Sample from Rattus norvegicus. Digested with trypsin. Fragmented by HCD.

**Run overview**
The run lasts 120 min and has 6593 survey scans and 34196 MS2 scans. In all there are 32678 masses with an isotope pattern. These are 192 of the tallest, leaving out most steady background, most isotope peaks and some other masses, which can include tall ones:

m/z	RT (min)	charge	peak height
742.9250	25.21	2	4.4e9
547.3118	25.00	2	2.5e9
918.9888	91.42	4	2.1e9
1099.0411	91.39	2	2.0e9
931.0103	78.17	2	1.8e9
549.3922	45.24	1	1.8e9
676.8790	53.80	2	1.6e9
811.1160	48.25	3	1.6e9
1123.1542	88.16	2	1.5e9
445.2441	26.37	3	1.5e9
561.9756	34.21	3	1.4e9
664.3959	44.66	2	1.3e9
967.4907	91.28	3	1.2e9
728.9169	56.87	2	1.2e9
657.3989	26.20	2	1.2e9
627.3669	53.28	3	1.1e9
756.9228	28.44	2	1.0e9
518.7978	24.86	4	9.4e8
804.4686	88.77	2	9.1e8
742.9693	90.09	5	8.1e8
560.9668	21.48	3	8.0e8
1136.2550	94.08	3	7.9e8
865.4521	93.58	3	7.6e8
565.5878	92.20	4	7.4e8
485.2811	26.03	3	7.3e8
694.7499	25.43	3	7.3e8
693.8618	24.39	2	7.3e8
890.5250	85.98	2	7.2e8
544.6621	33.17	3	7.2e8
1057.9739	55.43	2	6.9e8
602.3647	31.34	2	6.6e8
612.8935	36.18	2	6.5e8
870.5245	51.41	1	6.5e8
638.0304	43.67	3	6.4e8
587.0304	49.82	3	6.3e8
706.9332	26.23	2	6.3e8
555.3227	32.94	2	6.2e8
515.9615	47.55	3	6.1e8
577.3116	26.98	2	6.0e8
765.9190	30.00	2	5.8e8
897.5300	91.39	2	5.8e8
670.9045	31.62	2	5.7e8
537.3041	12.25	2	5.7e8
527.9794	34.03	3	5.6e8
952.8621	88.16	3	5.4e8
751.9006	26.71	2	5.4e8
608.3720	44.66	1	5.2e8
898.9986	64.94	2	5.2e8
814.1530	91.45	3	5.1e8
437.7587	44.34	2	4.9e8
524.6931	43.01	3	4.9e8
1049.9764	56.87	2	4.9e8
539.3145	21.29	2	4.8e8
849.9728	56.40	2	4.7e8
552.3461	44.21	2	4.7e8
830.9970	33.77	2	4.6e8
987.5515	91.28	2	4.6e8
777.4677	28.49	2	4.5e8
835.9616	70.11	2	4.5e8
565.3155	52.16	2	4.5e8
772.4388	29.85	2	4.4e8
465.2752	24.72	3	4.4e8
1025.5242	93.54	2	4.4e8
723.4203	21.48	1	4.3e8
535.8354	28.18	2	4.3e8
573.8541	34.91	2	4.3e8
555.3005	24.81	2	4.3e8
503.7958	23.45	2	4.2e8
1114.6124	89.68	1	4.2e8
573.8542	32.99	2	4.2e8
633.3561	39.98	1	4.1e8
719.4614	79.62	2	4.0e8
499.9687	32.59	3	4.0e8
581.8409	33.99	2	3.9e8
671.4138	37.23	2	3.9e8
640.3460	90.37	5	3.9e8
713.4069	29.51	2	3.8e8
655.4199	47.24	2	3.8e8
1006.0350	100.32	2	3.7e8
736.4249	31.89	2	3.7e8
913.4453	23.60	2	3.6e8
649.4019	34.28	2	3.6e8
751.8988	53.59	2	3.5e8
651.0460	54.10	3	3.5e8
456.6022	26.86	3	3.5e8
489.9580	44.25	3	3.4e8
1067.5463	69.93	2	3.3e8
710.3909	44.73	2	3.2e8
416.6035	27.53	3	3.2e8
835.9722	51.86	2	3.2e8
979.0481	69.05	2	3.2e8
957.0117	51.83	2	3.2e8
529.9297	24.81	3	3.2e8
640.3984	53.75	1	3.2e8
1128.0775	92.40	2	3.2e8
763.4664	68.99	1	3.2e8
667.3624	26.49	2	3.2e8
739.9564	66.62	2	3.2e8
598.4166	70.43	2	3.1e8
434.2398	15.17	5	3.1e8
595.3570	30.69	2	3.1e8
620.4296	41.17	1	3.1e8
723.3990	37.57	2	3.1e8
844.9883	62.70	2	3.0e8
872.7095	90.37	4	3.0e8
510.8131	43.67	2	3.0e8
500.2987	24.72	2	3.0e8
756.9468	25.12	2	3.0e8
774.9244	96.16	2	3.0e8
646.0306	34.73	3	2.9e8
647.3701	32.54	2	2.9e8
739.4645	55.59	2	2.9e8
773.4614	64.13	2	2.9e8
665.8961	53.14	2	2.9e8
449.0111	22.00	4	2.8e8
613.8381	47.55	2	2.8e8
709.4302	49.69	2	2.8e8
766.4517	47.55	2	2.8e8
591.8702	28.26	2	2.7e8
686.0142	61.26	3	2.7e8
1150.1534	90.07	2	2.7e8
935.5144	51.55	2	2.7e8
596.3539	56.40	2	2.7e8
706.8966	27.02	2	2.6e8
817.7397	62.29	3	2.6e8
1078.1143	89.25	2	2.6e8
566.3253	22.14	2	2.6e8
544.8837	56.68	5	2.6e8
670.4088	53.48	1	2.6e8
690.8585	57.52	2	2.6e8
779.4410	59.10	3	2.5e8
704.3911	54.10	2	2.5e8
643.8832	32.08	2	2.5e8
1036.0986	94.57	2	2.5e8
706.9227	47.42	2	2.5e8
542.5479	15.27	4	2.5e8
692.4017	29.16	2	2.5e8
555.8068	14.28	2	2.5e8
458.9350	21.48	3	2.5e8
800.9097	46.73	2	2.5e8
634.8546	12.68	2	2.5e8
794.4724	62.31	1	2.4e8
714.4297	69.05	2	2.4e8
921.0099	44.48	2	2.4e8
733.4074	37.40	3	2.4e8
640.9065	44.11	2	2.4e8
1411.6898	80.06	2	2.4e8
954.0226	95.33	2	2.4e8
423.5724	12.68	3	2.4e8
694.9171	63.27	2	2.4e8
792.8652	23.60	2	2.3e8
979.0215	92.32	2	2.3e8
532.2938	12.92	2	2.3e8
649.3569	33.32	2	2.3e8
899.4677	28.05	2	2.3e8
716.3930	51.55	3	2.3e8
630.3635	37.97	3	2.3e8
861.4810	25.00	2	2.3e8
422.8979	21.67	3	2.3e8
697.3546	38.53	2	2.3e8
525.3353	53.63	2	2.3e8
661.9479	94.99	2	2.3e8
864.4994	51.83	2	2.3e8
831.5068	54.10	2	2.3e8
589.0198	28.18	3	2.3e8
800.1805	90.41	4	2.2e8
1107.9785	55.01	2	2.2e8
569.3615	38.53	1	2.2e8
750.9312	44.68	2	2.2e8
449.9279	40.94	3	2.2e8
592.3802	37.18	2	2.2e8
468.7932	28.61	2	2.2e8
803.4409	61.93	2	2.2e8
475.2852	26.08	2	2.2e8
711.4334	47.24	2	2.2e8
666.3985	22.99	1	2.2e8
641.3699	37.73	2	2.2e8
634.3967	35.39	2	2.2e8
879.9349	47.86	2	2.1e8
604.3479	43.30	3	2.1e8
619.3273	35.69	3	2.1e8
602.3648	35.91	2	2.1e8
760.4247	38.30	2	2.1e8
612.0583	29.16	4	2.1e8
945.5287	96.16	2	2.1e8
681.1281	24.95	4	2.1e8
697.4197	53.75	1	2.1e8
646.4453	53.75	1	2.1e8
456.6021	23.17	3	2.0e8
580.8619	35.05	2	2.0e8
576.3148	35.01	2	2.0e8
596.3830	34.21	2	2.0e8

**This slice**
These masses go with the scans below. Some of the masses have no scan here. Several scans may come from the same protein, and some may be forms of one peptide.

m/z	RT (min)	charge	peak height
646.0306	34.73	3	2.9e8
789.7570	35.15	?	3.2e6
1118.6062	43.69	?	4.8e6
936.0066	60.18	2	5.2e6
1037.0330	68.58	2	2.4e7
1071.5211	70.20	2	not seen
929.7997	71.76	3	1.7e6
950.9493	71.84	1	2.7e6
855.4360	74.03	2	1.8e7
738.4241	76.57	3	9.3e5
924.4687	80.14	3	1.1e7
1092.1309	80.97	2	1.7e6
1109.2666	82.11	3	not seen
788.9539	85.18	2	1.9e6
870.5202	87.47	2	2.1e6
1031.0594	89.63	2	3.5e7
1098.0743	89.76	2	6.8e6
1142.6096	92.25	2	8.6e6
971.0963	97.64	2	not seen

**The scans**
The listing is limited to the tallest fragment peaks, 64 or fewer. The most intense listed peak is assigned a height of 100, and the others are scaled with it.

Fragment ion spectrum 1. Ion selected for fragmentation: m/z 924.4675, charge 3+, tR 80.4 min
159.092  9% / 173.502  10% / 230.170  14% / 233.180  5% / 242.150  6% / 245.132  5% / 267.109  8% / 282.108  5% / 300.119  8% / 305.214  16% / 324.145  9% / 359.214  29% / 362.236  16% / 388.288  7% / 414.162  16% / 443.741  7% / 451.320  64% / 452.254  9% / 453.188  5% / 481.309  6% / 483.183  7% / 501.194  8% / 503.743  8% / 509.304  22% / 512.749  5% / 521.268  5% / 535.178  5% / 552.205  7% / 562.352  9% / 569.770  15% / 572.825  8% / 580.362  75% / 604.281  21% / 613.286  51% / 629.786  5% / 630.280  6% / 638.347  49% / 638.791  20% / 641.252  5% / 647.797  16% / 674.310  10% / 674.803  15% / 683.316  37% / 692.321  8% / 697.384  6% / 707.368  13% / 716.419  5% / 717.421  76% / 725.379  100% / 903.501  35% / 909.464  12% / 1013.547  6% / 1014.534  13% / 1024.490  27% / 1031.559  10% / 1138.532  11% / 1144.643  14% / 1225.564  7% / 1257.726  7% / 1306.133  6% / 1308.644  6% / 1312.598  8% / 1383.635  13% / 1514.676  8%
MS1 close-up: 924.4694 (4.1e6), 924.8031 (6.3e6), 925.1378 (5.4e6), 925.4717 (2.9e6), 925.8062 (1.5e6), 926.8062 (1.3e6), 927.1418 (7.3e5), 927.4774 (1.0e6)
Possible peptides:
* [TMTpro]-GFESPSDNSSAMLLQWHEK[TMTpro] (99%)
Source protein: Actin-related protein 2/3 complex subunit 5 (Arpc5, Q4KLF8)
Fragment ions:
451.320: y1
580.362: y2
717.421: y3
359.214: y3++
903.501: y4
452.254: y4++
1031.559: y5
1144.643: y6
572.825: y6++
1257.726: y7
362.236: b1
509.304: b2
638.347: b3
725.379: b4
909.464: b6
1024.490: b7
1138.532: b8
1225.564: b9
1312.598: b10
1383.635: b11
1514.676: b12
562.352: y2-H2O
443.741: y4-NH3++
1013.547: y5-H2O
1014.534: y5-NH3
707.368: b4-H2O
481.309: a2
697.384: a4
242.150: int LQ
245.132: int ML
267.109: int HE
282.108: int PSD-H2O
300.119: int PSD
324.145: int WH
414.162: int PSDN
453.188: int WHE
501.194: int PSDNS
159.092: Imm-W
305.214: intact tag

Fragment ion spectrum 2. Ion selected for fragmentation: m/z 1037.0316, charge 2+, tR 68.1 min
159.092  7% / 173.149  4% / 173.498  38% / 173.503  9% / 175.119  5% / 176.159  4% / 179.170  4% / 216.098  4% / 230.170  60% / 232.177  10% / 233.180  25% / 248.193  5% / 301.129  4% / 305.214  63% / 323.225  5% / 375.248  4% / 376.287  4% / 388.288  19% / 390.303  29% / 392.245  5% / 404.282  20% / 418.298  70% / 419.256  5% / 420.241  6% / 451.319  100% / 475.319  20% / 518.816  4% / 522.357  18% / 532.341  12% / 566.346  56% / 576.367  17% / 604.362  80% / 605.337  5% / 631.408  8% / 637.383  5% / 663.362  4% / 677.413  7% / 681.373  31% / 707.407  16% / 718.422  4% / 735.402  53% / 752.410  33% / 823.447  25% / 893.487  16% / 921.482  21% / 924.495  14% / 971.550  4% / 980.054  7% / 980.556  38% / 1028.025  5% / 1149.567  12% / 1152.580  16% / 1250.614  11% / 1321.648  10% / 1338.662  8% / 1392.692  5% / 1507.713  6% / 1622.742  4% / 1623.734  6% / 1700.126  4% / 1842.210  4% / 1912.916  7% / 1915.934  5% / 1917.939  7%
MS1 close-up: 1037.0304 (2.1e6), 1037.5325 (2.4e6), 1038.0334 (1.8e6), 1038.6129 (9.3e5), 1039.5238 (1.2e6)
Possible peptides:
* [TMTpro]-LGEMWNNTAADDK[TMTpro] (99%)
Source protein: High mobility group protein B1 (Hmgb1, P63159)
Fragment ions:
451.319: y1
566.346: y2
681.373: y3
752.410: y4
823.447: y5
924.495: y6
1152.580: y8
1338.662: y9
418.298: b1
475.319: b2
604.362: b3
735.402: b4
921.482: b5
1149.567: b7
1250.614: b8
1321.648: b9
1392.692: b10
1507.713: b11
1622.742: b12
663.362: y3-H2O
390.303: a1
576.367: a3
707.407: a4
893.487: a5
1028.025: precursor-H2O++
216.098: int NT
301.129: int WN
159.092: Imm-W
305.214: intact tag
1623.734: b12 13C

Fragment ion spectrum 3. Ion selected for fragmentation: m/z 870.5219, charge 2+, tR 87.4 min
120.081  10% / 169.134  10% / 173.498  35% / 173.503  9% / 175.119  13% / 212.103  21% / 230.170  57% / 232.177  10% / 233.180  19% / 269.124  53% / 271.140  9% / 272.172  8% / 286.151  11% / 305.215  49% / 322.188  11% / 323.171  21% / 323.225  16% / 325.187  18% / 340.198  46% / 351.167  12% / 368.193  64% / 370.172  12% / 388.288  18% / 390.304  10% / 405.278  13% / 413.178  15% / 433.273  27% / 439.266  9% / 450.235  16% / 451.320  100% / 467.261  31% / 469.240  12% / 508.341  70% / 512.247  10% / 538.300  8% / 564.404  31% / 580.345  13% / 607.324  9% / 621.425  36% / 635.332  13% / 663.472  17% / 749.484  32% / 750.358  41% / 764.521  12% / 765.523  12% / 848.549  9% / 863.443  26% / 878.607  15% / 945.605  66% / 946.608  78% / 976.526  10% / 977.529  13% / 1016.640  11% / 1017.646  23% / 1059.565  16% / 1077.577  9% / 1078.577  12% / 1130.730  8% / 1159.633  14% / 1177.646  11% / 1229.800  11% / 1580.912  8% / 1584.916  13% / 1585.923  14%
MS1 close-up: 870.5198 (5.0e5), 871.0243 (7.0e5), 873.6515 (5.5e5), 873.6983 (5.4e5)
Possible peptides:
* [TMTpro]-QSDDILTVLK[TMTpro] (99%)
Source protein: IQ motif containing GTPase activating protein 2 (Iqgap2, A0A8I6AM38)
Fragment ions:
451.320: y1
564.404: y2
663.472: y3
764.521: y4
433.273: b1
635.332: b3
750.358: b4
863.443: b5
976.526: b6
1077.577: b7
1059.565: b7-H2O
405.278: a1
305.215: intact tag

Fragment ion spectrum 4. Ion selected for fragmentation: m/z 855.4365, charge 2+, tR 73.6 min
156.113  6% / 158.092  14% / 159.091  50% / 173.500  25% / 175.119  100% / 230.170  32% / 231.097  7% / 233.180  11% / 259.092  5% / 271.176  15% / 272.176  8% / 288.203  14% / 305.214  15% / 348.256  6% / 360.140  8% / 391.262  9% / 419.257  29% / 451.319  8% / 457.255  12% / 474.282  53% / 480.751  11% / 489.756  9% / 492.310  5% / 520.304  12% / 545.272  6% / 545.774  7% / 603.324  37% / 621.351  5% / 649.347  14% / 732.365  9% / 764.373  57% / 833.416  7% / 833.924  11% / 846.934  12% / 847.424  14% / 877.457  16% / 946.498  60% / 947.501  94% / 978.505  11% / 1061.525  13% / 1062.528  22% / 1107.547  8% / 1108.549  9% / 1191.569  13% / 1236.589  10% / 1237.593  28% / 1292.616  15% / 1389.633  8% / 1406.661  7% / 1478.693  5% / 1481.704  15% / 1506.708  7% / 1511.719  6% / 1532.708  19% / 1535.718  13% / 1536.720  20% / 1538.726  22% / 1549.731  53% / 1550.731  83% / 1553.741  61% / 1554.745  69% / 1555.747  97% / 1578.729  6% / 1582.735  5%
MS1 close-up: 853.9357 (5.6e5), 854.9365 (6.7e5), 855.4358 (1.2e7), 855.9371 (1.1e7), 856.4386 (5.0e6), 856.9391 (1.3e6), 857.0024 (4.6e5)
Possible peptides:
* [TMTpro]-NTEDLTEEWLR (99%)
Source protein: Glia maturation factor beta (Gmfb, Q63228)
Fragment ions:
175.119: y1
288.203: y2
474.282: y3
603.324: y4
732.365: y5
833.416: y6
946.498: y7
1061.525: y8
419.257: b1
520.304: b2
649.347: b3
764.373: b4
877.457: b5
978.505: b6
1107.547: b7
1236.589: b8
158.092: y1-NH3
271.176: y2-NH3
457.255: y3-NH3
391.262: a1
492.310: a2
621.351: a3
360.140: int TEE
159.091: Imm-W
305.214: intact tag
1108.549: b7 13C

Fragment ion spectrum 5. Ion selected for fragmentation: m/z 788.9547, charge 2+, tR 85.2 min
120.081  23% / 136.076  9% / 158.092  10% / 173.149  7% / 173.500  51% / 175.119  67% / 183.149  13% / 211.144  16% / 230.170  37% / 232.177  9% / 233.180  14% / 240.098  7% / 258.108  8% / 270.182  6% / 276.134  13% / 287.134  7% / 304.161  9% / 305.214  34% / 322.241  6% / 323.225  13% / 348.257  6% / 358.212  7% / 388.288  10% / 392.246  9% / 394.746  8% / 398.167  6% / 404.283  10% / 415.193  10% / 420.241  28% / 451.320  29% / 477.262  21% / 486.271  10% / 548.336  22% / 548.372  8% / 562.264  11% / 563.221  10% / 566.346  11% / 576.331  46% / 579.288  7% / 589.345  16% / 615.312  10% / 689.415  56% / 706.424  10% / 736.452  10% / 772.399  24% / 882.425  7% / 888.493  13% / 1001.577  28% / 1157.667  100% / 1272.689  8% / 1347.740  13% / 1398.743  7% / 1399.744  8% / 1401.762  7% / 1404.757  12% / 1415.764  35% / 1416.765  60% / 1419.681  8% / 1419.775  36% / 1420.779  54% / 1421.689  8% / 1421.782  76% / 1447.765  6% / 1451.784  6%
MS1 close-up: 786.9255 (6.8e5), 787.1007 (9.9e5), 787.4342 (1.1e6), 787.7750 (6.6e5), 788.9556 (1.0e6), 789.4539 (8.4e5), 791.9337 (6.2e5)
Possible peptides:
* [TMTpro]-DGVIVPIFQER (99%)
Source protein: Tissue alpha-L-fucosidase (Fuca1, P17164)
Fragment ions:
175.119: y1
304.161: y2
579.288: y4
888.493: y7
1001.577: y8
1157.667: y10
420.241: b1
477.262: b2
576.331: b3
689.415: b4
158.092: y1-NH3
287.134: y2-NH3
415.193: y3-NH3
562.264: y4-NH3
772.399: y6-NH3
392.246: a1
548.336: a3
270.182: int GVI
358.212: int PIF
486.271: int PIFQ
615.312: int PIFQE
120.081: Imm-F
305.214: intact tag

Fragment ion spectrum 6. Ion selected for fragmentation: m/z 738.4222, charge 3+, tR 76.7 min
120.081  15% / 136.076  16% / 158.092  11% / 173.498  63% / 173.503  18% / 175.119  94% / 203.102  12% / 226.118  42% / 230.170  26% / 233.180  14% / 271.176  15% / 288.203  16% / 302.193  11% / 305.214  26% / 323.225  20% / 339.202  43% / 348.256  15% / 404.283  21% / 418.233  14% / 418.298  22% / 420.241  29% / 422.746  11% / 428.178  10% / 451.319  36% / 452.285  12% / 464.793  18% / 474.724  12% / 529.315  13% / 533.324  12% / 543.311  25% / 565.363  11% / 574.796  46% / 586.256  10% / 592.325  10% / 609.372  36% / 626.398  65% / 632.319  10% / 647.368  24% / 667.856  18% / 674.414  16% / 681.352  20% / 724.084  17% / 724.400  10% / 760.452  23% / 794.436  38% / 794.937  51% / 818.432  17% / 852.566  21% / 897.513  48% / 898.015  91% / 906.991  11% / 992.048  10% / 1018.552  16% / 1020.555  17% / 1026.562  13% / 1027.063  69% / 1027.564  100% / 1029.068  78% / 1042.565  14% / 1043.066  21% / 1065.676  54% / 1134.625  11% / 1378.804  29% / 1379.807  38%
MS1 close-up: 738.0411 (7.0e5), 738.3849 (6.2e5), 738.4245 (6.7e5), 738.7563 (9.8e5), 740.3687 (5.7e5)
Possible peptides:
* [TMTpro]-DATSRPTDNVLIPQLIR (99%)
Source protein: SEC63 homolog, protein translocation regulator (Sec63, A0A8I5ZYJ9)
Fragment ions:
175.119: y1
288.203: y2
626.398: y5
852.566: y7
1065.676: y9
1378.804: y12
897.513: y16++
420.241: b1
592.325: b3
418.233: b5++
574.796: b8++
681.352: b10++
794.436: b12++
906.991: b14++
158.092: y1-NH3
271.176: y2-NH3
609.372: y5-NH3
818.432: b5-NH3
339.202: int IPQ
428.178: int PTDN
452.285: int LIPQ
305.214: intact tag
794.937: b12++ 13C
898.015: y16++ 13C
1379.807: y12 13C

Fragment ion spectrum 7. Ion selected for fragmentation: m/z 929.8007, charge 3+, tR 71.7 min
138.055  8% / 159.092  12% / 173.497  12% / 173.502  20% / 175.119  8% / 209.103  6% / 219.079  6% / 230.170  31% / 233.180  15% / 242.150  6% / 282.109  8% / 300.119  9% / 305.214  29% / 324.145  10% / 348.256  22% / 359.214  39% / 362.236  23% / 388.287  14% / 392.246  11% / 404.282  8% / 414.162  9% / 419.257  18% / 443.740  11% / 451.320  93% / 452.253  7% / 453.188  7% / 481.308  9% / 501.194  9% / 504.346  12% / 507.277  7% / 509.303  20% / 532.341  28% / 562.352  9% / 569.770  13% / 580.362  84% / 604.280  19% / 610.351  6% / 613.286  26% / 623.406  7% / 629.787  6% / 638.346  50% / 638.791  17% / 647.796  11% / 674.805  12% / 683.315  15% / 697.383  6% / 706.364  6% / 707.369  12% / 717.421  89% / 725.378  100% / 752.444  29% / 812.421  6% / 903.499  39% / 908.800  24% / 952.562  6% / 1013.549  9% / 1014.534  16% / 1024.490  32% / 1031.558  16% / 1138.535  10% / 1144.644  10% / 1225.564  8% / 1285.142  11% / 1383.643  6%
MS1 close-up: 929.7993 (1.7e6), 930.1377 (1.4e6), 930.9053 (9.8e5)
Compared with scan 1, the neutral mass is about 16.00 Da heavier. Recurring here: that scan's y1, y2, y3, y3++, y4, y4++, y5 and y6.
Possible peptides:
* [TMTpro]-GFESPSDNSSAM[Oxidation]LLQWHEK[TMTpro] (99%)
Source protein: Actin-related protein 2/3 complex subunit 5 (Arpc5, Q4KLF8)
Fragment ions:
451.320: y1
580.362: y2
717.421: y3
359.214: y3++
903.499: y4
452.253: y4++
1031.558: y5
1144.644: y6
362.236: b1
509.303: b2
638.346: b3
725.378: b4
1024.490: b7
1138.535: b8
1225.564: b9
1383.643: b11
562.352: y2-H2O
443.740: y4-NH3++
1013.549: y5-H2O
1014.534: y5-NH3
507.277: y5-H2O++
707.369: b4-H2O
481.308: a2
610.351: a3
697.383: a4
219.079: int AM[Oxidation]
242.150: int LQ
282.109: int PSD-H2O
300.119: int PSD
324.145: int WH
414.162: int PSDN
453.188: int WHE
501.194: int PSDNS
159.092: Imm-W
305.214: intact tag

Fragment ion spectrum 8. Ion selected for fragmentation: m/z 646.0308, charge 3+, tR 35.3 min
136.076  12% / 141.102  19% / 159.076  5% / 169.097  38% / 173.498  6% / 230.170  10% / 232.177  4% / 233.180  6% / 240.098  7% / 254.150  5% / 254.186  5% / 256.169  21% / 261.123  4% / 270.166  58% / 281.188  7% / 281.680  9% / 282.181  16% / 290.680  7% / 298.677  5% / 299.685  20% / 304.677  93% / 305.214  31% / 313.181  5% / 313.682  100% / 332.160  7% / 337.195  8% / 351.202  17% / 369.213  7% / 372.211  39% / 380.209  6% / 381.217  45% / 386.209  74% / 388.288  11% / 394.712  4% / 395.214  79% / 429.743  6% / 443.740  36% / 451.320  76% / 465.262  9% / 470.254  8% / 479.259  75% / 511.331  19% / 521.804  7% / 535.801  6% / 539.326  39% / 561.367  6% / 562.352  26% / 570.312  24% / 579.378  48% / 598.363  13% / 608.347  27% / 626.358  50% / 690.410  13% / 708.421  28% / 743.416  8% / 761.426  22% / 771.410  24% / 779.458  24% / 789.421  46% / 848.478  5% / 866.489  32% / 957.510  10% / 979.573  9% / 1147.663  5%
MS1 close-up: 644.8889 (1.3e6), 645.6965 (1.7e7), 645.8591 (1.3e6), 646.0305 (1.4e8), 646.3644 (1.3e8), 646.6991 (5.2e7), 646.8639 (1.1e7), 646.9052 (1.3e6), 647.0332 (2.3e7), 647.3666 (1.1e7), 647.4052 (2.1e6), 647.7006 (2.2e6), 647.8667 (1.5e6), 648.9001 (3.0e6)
Possible peptides:
* [TMTpro]-PHSYPALSAEQK[TMTpro] (99%)
Source protein: Fructose-bisphosphate aldolase C (Aldoc, P09117)
Fragment ions:
451.320: y1
579.378: y2
708.421: y3
779.458: y4
866.489: y5
979.573: y6
1147.663: y8
539.326: b2
270.166: b2++
626.358: b3
313.682: b3++
789.421: b4
395.214: b4++
443.740: b5++
957.510: b6
479.259: b6++
535.801: b7++
561.367: y2-H2O
562.352: y2-NH3
281.680: y2-NH3++
690.410: y3-H2O
848.478: y5-H2O
608.347: b3-H2O
304.677: b3-H2O++
771.410: b4-H2O
386.209: b4-H2O++
470.254: b6-H2O++
570.312: b8-H2O++
511.331: a2
598.363: a3
761.426: a4
141.102: int PA-CO
159.076: int SA
169.097: int PA
261.123: int YP
282.181: int PAL
332.160: int YPA
369.213: int PALS
136.076: Imm-Y
305.214: intact tag

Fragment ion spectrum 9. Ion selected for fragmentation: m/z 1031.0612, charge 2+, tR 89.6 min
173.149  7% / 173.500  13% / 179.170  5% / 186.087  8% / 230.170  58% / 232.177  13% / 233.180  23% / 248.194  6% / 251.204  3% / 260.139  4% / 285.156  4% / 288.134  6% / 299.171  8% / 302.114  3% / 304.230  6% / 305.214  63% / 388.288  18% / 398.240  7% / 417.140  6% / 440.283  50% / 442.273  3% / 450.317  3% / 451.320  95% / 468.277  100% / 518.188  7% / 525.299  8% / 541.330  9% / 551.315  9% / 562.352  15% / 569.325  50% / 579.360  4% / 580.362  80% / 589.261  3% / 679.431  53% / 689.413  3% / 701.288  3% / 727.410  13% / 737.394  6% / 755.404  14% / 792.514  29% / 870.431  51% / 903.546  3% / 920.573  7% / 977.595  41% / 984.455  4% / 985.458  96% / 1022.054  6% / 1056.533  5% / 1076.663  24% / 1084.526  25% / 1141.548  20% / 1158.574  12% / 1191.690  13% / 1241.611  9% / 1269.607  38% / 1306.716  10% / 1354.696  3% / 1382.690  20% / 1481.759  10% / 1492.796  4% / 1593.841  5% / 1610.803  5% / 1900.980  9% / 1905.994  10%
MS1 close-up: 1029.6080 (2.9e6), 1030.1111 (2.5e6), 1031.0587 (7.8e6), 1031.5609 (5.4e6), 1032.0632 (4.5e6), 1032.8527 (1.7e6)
Possible peptides:
* [TMTpro]-YTWDDVGQLVEK[TMTpro] (99%)
Source protein: Glycogen debranching enzyme (Agl, A6HVA9)
Fragment ions:
451.320: y1
580.362: y2
679.431: y3
792.514: y4
920.573: y5
977.595: y6
1076.663: y7
1191.690: y8
1306.716: y9
1492.796: y10
1593.841: y11
468.277: b1
569.325: b2
755.404: b3
870.431: b4
985.458: b5
1084.526: b6
1141.548: b7
1269.607: b8
1382.690: b9
1481.759: b10
1610.803: b11
562.352: y2-H2O
903.546: y5-NH3
551.315: b2-H2O
737.394: b3-H2O
440.283: a1
541.330: a2
727.410: a3
1056.533: a6
1241.611: a8
1354.696: a9
1022.054: precursor-H2O++
186.087: int GQ
260.139: int TW-CO
285.156: int VGQ
288.134: int TW
299.171: int GQL
302.114: int WD
398.240: int VGQL
417.140: int WDD
518.188: int TWDD
305.214: intact tag

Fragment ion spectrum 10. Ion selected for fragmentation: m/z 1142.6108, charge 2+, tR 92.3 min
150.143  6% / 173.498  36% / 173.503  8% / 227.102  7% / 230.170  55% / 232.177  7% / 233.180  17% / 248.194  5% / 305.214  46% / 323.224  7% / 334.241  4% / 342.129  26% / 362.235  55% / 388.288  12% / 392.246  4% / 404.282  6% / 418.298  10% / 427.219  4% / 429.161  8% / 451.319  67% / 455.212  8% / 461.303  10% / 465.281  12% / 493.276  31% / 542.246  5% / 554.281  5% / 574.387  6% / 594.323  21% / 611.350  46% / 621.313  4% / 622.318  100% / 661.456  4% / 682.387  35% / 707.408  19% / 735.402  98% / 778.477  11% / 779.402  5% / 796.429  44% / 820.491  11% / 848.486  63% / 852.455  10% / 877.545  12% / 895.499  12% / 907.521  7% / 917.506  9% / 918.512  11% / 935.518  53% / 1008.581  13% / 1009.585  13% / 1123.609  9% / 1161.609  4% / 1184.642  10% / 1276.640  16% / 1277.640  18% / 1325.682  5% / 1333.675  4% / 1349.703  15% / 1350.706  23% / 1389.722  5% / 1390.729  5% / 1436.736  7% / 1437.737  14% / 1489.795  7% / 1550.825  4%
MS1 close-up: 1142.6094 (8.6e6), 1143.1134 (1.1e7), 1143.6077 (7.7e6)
Possible peptides:
* [TMTpro]-GMELLSPEDLVNAC[Carbamidomethyl]K[TMTpro] (99%)
Source protein: Vacuolar protein-sorting-associated protein 36 (Vps36, P0C0A2)
Fragment ions:
451.319: y1
611.350: y2
682.387: y3
796.429: y4
895.499: y5
1008.581: y6
1123.609: y7
1349.703: y9
1436.736: y10
362.235: b1
493.276: b2
622.318: b3
735.402: b4
848.486: b5
935.518: b6
1161.609: b8
1276.640: b9
1389.722: b10
779.402: y4-NH3
917.506: b6-H2O
334.241: a1
465.281: a2
594.323: a3
707.408: a4
820.491: a5
907.521: a6
227.102: int PE
342.129: int PED
427.219: int LSPE
429.161: int SPED
455.212: int PEDL
554.281: int PEDLV
305.214: intact tag
918.512: b6-H2O 13C
1009.585: y6 13C
1277.640: b9 13C
1350.706: y9 13C
1390.729: b10 13C

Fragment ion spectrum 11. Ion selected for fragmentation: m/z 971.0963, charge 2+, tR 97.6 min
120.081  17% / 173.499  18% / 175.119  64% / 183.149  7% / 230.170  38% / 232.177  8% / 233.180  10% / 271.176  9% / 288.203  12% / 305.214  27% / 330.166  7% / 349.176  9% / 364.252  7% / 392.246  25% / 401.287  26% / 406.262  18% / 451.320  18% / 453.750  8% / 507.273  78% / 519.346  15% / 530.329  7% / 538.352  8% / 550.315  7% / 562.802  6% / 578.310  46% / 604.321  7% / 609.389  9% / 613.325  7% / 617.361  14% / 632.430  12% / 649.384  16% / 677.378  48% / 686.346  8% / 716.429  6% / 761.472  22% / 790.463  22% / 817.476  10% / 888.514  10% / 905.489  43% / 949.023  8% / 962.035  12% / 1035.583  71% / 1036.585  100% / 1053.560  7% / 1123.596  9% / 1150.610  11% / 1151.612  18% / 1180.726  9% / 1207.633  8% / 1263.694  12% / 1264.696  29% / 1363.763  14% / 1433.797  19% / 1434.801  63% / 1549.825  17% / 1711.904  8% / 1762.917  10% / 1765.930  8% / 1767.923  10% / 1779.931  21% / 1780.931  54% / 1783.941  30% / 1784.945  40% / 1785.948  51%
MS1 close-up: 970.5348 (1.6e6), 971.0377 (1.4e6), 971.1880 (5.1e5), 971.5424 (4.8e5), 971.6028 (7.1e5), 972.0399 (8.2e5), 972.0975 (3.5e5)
Possible peptides:
* [TMTpro]-TLIEPFTLLASK[TMTpro] (90%)
Source protein: NFKB inhibitor interacting Ras-like 1 (Nkiras1, A0A8I6APQ3)
Fragment ions:
451.320: y1
538.352: y2
609.389: y3
1180.726: y8
406.262: b1
519.346: b2
632.430: b3
761.472: b4
120.081: Imm-F
305.214: intact tag
Probable second peptide in the scan: [TMTpro]-SDAVLDFATVSEILR/2 at m/z 970.53, with y1 175.119, y2 288.203, y3 401.287, b2 507.273, y4 530.329, b3 578.310, y5 617.361, b4 677.378, y6 716.429, b5 790.463, y7 817.476, y8 888.514, b6 905.489, y9 1035.583, b8 1123.596, y10 1150.610, y11 1263.694, y13 1433.797

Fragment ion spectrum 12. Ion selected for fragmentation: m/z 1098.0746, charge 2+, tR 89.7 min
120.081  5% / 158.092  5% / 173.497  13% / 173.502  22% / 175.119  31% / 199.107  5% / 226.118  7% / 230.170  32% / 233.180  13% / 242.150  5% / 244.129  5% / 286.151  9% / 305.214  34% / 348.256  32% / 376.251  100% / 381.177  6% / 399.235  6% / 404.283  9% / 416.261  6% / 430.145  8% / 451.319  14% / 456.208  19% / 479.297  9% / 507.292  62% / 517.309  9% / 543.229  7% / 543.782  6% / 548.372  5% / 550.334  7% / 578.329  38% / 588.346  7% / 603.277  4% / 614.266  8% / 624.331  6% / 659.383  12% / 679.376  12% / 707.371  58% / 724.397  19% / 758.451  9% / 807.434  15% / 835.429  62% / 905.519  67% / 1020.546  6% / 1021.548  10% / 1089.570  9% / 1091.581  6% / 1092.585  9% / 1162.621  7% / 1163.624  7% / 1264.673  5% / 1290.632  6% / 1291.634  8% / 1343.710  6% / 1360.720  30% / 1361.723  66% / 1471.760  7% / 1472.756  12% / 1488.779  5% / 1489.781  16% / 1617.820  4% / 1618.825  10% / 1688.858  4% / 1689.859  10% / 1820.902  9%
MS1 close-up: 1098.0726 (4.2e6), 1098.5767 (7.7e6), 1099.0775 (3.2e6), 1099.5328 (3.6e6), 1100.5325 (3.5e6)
Possible peptides:
* [TMTpro]-AMAEQPTAADFVAATLQR (99%)
Source protein: Rho GTPase activating protein 32 (Arhgap32, A0ABK0LN08)
Fragment ions:
175.119: y1
416.261: y3
517.309: y4
588.346: y5
659.383: y6
758.451: y7
905.519: y8
1020.546: y9
1091.581: y10
1162.621: y11
1360.720: y13
1488.779: y14
1617.820: y15
1688.858: y16
376.251: b1
507.292: b2
578.329: b3
707.371: b4
835.429: b5
1290.632: b10
158.092: y1-NH3
286.151: y2-NH3
399.235: y3-NH3
1471.760: y14-NH3
348.256: a1
479.297: a2
550.334: a3
679.376: a4
807.434: a5
1089.570: precursor-NH3++
199.107: int PT
226.118: int QP
242.150: int LQ
244.129: int TAA
456.208: int EQPT
603.277: int PTAADF
120.081: Imm-F
305.214: intact tag
1163.624: y11 13C
1291.634: b10 13C

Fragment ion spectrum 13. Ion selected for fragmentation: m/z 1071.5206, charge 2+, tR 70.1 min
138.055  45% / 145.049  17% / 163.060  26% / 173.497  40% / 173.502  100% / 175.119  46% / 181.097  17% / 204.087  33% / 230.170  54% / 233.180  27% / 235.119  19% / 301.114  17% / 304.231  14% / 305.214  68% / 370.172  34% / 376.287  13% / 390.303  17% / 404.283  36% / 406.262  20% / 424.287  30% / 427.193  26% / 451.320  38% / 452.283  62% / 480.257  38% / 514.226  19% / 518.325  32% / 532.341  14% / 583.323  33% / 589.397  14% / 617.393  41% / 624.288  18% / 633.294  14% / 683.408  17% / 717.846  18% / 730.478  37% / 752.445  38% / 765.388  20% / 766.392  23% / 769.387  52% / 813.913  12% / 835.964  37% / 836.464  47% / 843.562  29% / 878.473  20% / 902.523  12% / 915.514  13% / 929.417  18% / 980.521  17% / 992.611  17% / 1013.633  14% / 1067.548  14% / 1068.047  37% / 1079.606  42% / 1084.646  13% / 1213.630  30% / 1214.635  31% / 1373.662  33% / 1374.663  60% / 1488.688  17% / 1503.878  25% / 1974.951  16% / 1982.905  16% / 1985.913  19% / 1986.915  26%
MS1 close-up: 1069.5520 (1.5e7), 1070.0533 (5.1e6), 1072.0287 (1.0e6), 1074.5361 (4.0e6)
Possible peptides:
* [TMTpro]-FMADC[Carbamidomethyl]PHTIGVEFGTR (99%)
Source protein: Ras-related protein Rab-14 (Rab14, P61107)
Fragment ions:
175.119: y1
480.257: y4
765.388: y7
878.473: y8
1213.630: y11
1373.662: y12
1488.688: y13
452.283: b1
583.323: b2
769.387: b4
929.417: b5
717.846: b10++
424.287: a1
305.214: intact tag
1214.635: y11 13C

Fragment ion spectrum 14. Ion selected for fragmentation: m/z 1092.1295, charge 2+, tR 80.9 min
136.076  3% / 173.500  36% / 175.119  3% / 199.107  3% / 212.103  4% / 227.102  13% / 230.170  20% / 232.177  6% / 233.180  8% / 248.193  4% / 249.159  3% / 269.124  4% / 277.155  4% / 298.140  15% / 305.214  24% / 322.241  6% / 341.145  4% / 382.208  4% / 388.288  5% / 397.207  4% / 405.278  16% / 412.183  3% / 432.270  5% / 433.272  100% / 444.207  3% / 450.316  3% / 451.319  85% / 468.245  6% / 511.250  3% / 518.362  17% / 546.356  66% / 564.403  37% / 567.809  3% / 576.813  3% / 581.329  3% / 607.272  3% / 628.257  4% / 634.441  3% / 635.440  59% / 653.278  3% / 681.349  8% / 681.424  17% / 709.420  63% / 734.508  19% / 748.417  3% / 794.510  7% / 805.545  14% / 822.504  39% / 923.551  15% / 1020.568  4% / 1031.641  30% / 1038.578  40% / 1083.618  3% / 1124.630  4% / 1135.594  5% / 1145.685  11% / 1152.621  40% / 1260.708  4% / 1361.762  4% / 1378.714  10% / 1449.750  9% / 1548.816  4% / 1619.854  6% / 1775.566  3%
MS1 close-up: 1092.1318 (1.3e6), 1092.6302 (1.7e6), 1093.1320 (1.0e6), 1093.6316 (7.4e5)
Possible peptides:
* [TMTpro]-QIYLTDNPEAVAIK[TMTpro] (99%)
Source protein: DCC-interacting protein 13-beta (Appl2, B4F779)
Fragment ions:
451.319: y1
564.403: y2
635.440: y3
734.508: y4
805.545: y5
1031.641: y7
1145.685: y8
1260.708: y9
1361.762: y10
433.272: b1
546.356: b2
709.420: b3
822.504: b4
923.551: b5
1038.578: b6
1152.621: b7
1378.714: b9
1449.750: b10
1548.816: b11
1619.854: b12
1020.568: b6-H2O
1135.594: b7-NH3
405.278: a1
518.362: a2
681.424: a3
794.510: a4
1124.630: a7
1083.618: precursor-NH3++
199.107: int PE-CO
212.103: int NP
227.102: int PE
249.159: int IY-CO
277.155: int IY
298.140: int PEA
341.145: int NPE
397.207: int PEAV
412.183: int NPEA
444.207: int LTDN
468.245: int PEAVA
581.329: int PEAVAI
136.076: Imm-Y
305.214: intact tag

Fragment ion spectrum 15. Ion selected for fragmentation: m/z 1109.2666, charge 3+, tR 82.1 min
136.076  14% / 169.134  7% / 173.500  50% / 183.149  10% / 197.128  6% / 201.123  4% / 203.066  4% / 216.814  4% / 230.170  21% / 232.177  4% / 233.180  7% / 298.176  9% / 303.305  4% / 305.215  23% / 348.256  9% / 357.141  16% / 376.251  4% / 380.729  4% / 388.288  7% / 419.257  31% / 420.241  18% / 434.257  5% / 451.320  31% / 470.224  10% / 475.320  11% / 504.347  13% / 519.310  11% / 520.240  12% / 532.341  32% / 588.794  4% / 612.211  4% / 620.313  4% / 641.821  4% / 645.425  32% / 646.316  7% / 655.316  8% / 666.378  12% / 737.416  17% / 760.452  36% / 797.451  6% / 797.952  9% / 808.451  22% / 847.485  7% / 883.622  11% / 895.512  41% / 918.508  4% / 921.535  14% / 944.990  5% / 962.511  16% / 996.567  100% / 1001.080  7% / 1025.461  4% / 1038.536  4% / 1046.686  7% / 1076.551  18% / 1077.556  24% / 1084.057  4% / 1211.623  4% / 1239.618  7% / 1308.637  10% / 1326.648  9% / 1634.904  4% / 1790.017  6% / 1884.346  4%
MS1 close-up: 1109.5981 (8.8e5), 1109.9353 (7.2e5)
Possible peptides:
* [TMTpro]-NILDSDNYSPIPVTSEETYK[TMTpro]K[TMTpro] (99%)
Source protein: Exocyst complex component (Exoc6b, A0ABK0M2U2)
Fragment ions:
451.320: y1
883.622: y2
1046.686: y3
797.451: y8++
1790.017: y10
895.512: y10++
419.257: b1
532.341: b2
645.425: b3
760.452: b4
847.485: b5
962.511: b6
1076.551: b7
1239.618: b8
1326.648: b9
1308.637: b9-H2O
504.347: a2
1211.623: a8
298.176: int SPI
136.076: Imm-Y
305.215: intact tag
797.952: y8++ 13C
1077.556: b7 13C

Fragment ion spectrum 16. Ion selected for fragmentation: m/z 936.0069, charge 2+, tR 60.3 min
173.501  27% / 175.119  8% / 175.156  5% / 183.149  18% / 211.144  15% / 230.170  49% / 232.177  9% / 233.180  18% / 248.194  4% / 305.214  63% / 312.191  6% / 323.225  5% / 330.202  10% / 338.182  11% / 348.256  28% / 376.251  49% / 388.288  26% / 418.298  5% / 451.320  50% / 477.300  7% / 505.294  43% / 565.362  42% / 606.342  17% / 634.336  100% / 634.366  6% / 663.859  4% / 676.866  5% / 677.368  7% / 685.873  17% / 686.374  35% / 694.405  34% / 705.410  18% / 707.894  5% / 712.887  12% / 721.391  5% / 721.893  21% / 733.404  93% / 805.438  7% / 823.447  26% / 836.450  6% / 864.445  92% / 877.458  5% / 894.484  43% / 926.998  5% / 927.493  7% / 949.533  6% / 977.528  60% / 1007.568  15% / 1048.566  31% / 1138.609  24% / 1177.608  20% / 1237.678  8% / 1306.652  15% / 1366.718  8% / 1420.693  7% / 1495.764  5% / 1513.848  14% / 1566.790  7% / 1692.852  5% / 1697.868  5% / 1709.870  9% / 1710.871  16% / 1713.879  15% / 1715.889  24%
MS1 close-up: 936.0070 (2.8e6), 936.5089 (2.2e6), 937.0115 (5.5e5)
Possible peptides:
* [TMTpro]-AEEVMLAEENK[TMTpro] (99%)
Source protein: Voltage-dependent R-type calcium channel subunit alpha-1E (Cacna1e, Q07652)
Fragment ions:
451.320: y1
565.362: y2
694.405: y3
823.447: y4
894.484: y5
1007.568: y6
1138.609: y7
1237.678: y8
1366.718: y9
1495.764: y10
376.251: b1
505.294: b2
634.336: b3
733.404: b4
864.445: b5
977.528: b6
1048.566: b7
1177.608: b8
1306.652: b9
1420.693: b10
805.438: y4-H2O
877.458: y5-NH3
348.256: a1
477.300: a2
606.342: a3
705.410: a4
836.450: a5
949.533: a6
926.998: precursor-H2O++
927.493: precursor-NH3++
305.214: intact tag

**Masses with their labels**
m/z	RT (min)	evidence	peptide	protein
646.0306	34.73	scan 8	[TMTpro]-PHSYPALSAEQK[TMTpro]	Aldoc
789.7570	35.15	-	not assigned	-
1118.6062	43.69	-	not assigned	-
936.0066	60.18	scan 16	[TMTpro]-AEEVMLAEENK[TMTpro]	Cacna1e
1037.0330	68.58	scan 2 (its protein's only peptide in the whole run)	[TMTpro]-LGEMWNNTAADDK[TMTpro]	Hmgb1 (rests on one peptide)
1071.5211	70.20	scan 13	[TMTpro]-FMADC[Carbamidomethyl]PHTIGVEFGTR	Rab14
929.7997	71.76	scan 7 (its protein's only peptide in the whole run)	[TMTpro]-GFESPSDNSSAM[Oxidation]LLQWHEK[TMTpro]	Arpc5 (rests on one peptide)
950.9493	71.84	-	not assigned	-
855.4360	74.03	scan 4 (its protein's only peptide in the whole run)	[TMTpro]-NTEDLTEEWLR	Gmfb (rests on one peptide)
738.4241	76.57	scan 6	[TMTpro]-DATSRPTDNVLIPQLIR	Sec63
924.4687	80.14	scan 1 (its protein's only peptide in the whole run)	[TMTpro]-GFESPSDNSSAMLLQWHEK[TMTpro]	Arpc5 (rests on one peptide)
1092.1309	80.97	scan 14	[TMTpro]-QIYLTDNPEAVAIK[TMTpro]	Appl2
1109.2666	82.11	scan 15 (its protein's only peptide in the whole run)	[TMTpro]-NILDSDNYSPIPVTSEETYK[TMTpro]K[TMTpro]	Exoc6b (rests on one peptide)
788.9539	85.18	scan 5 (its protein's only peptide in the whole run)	[TMTpro]-DGVIVPIFQER	Fuca1 (rests on one peptide)
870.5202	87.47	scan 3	[TMTpro]-QSDDILTVLK[TMTpro]	Iqgap2
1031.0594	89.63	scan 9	[TMTpro]-YTWDDVGQLVEK[TMTpro]	Agl
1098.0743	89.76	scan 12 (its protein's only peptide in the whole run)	[TMTpro]-AMAEQPTAADFVAATLQR	Arhgap32 (rests on one peptide)
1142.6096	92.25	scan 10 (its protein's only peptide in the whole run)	[TMTpro]-GMELLSPEDLVNAC[Carbamidomethyl]K[TMTpro]	Vps36 (rests on one peptide)
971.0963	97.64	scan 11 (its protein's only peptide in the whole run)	[TMTpro]-TLIEPFTLLASK[TMTpro]	Nkiras1 (rests on one peptide)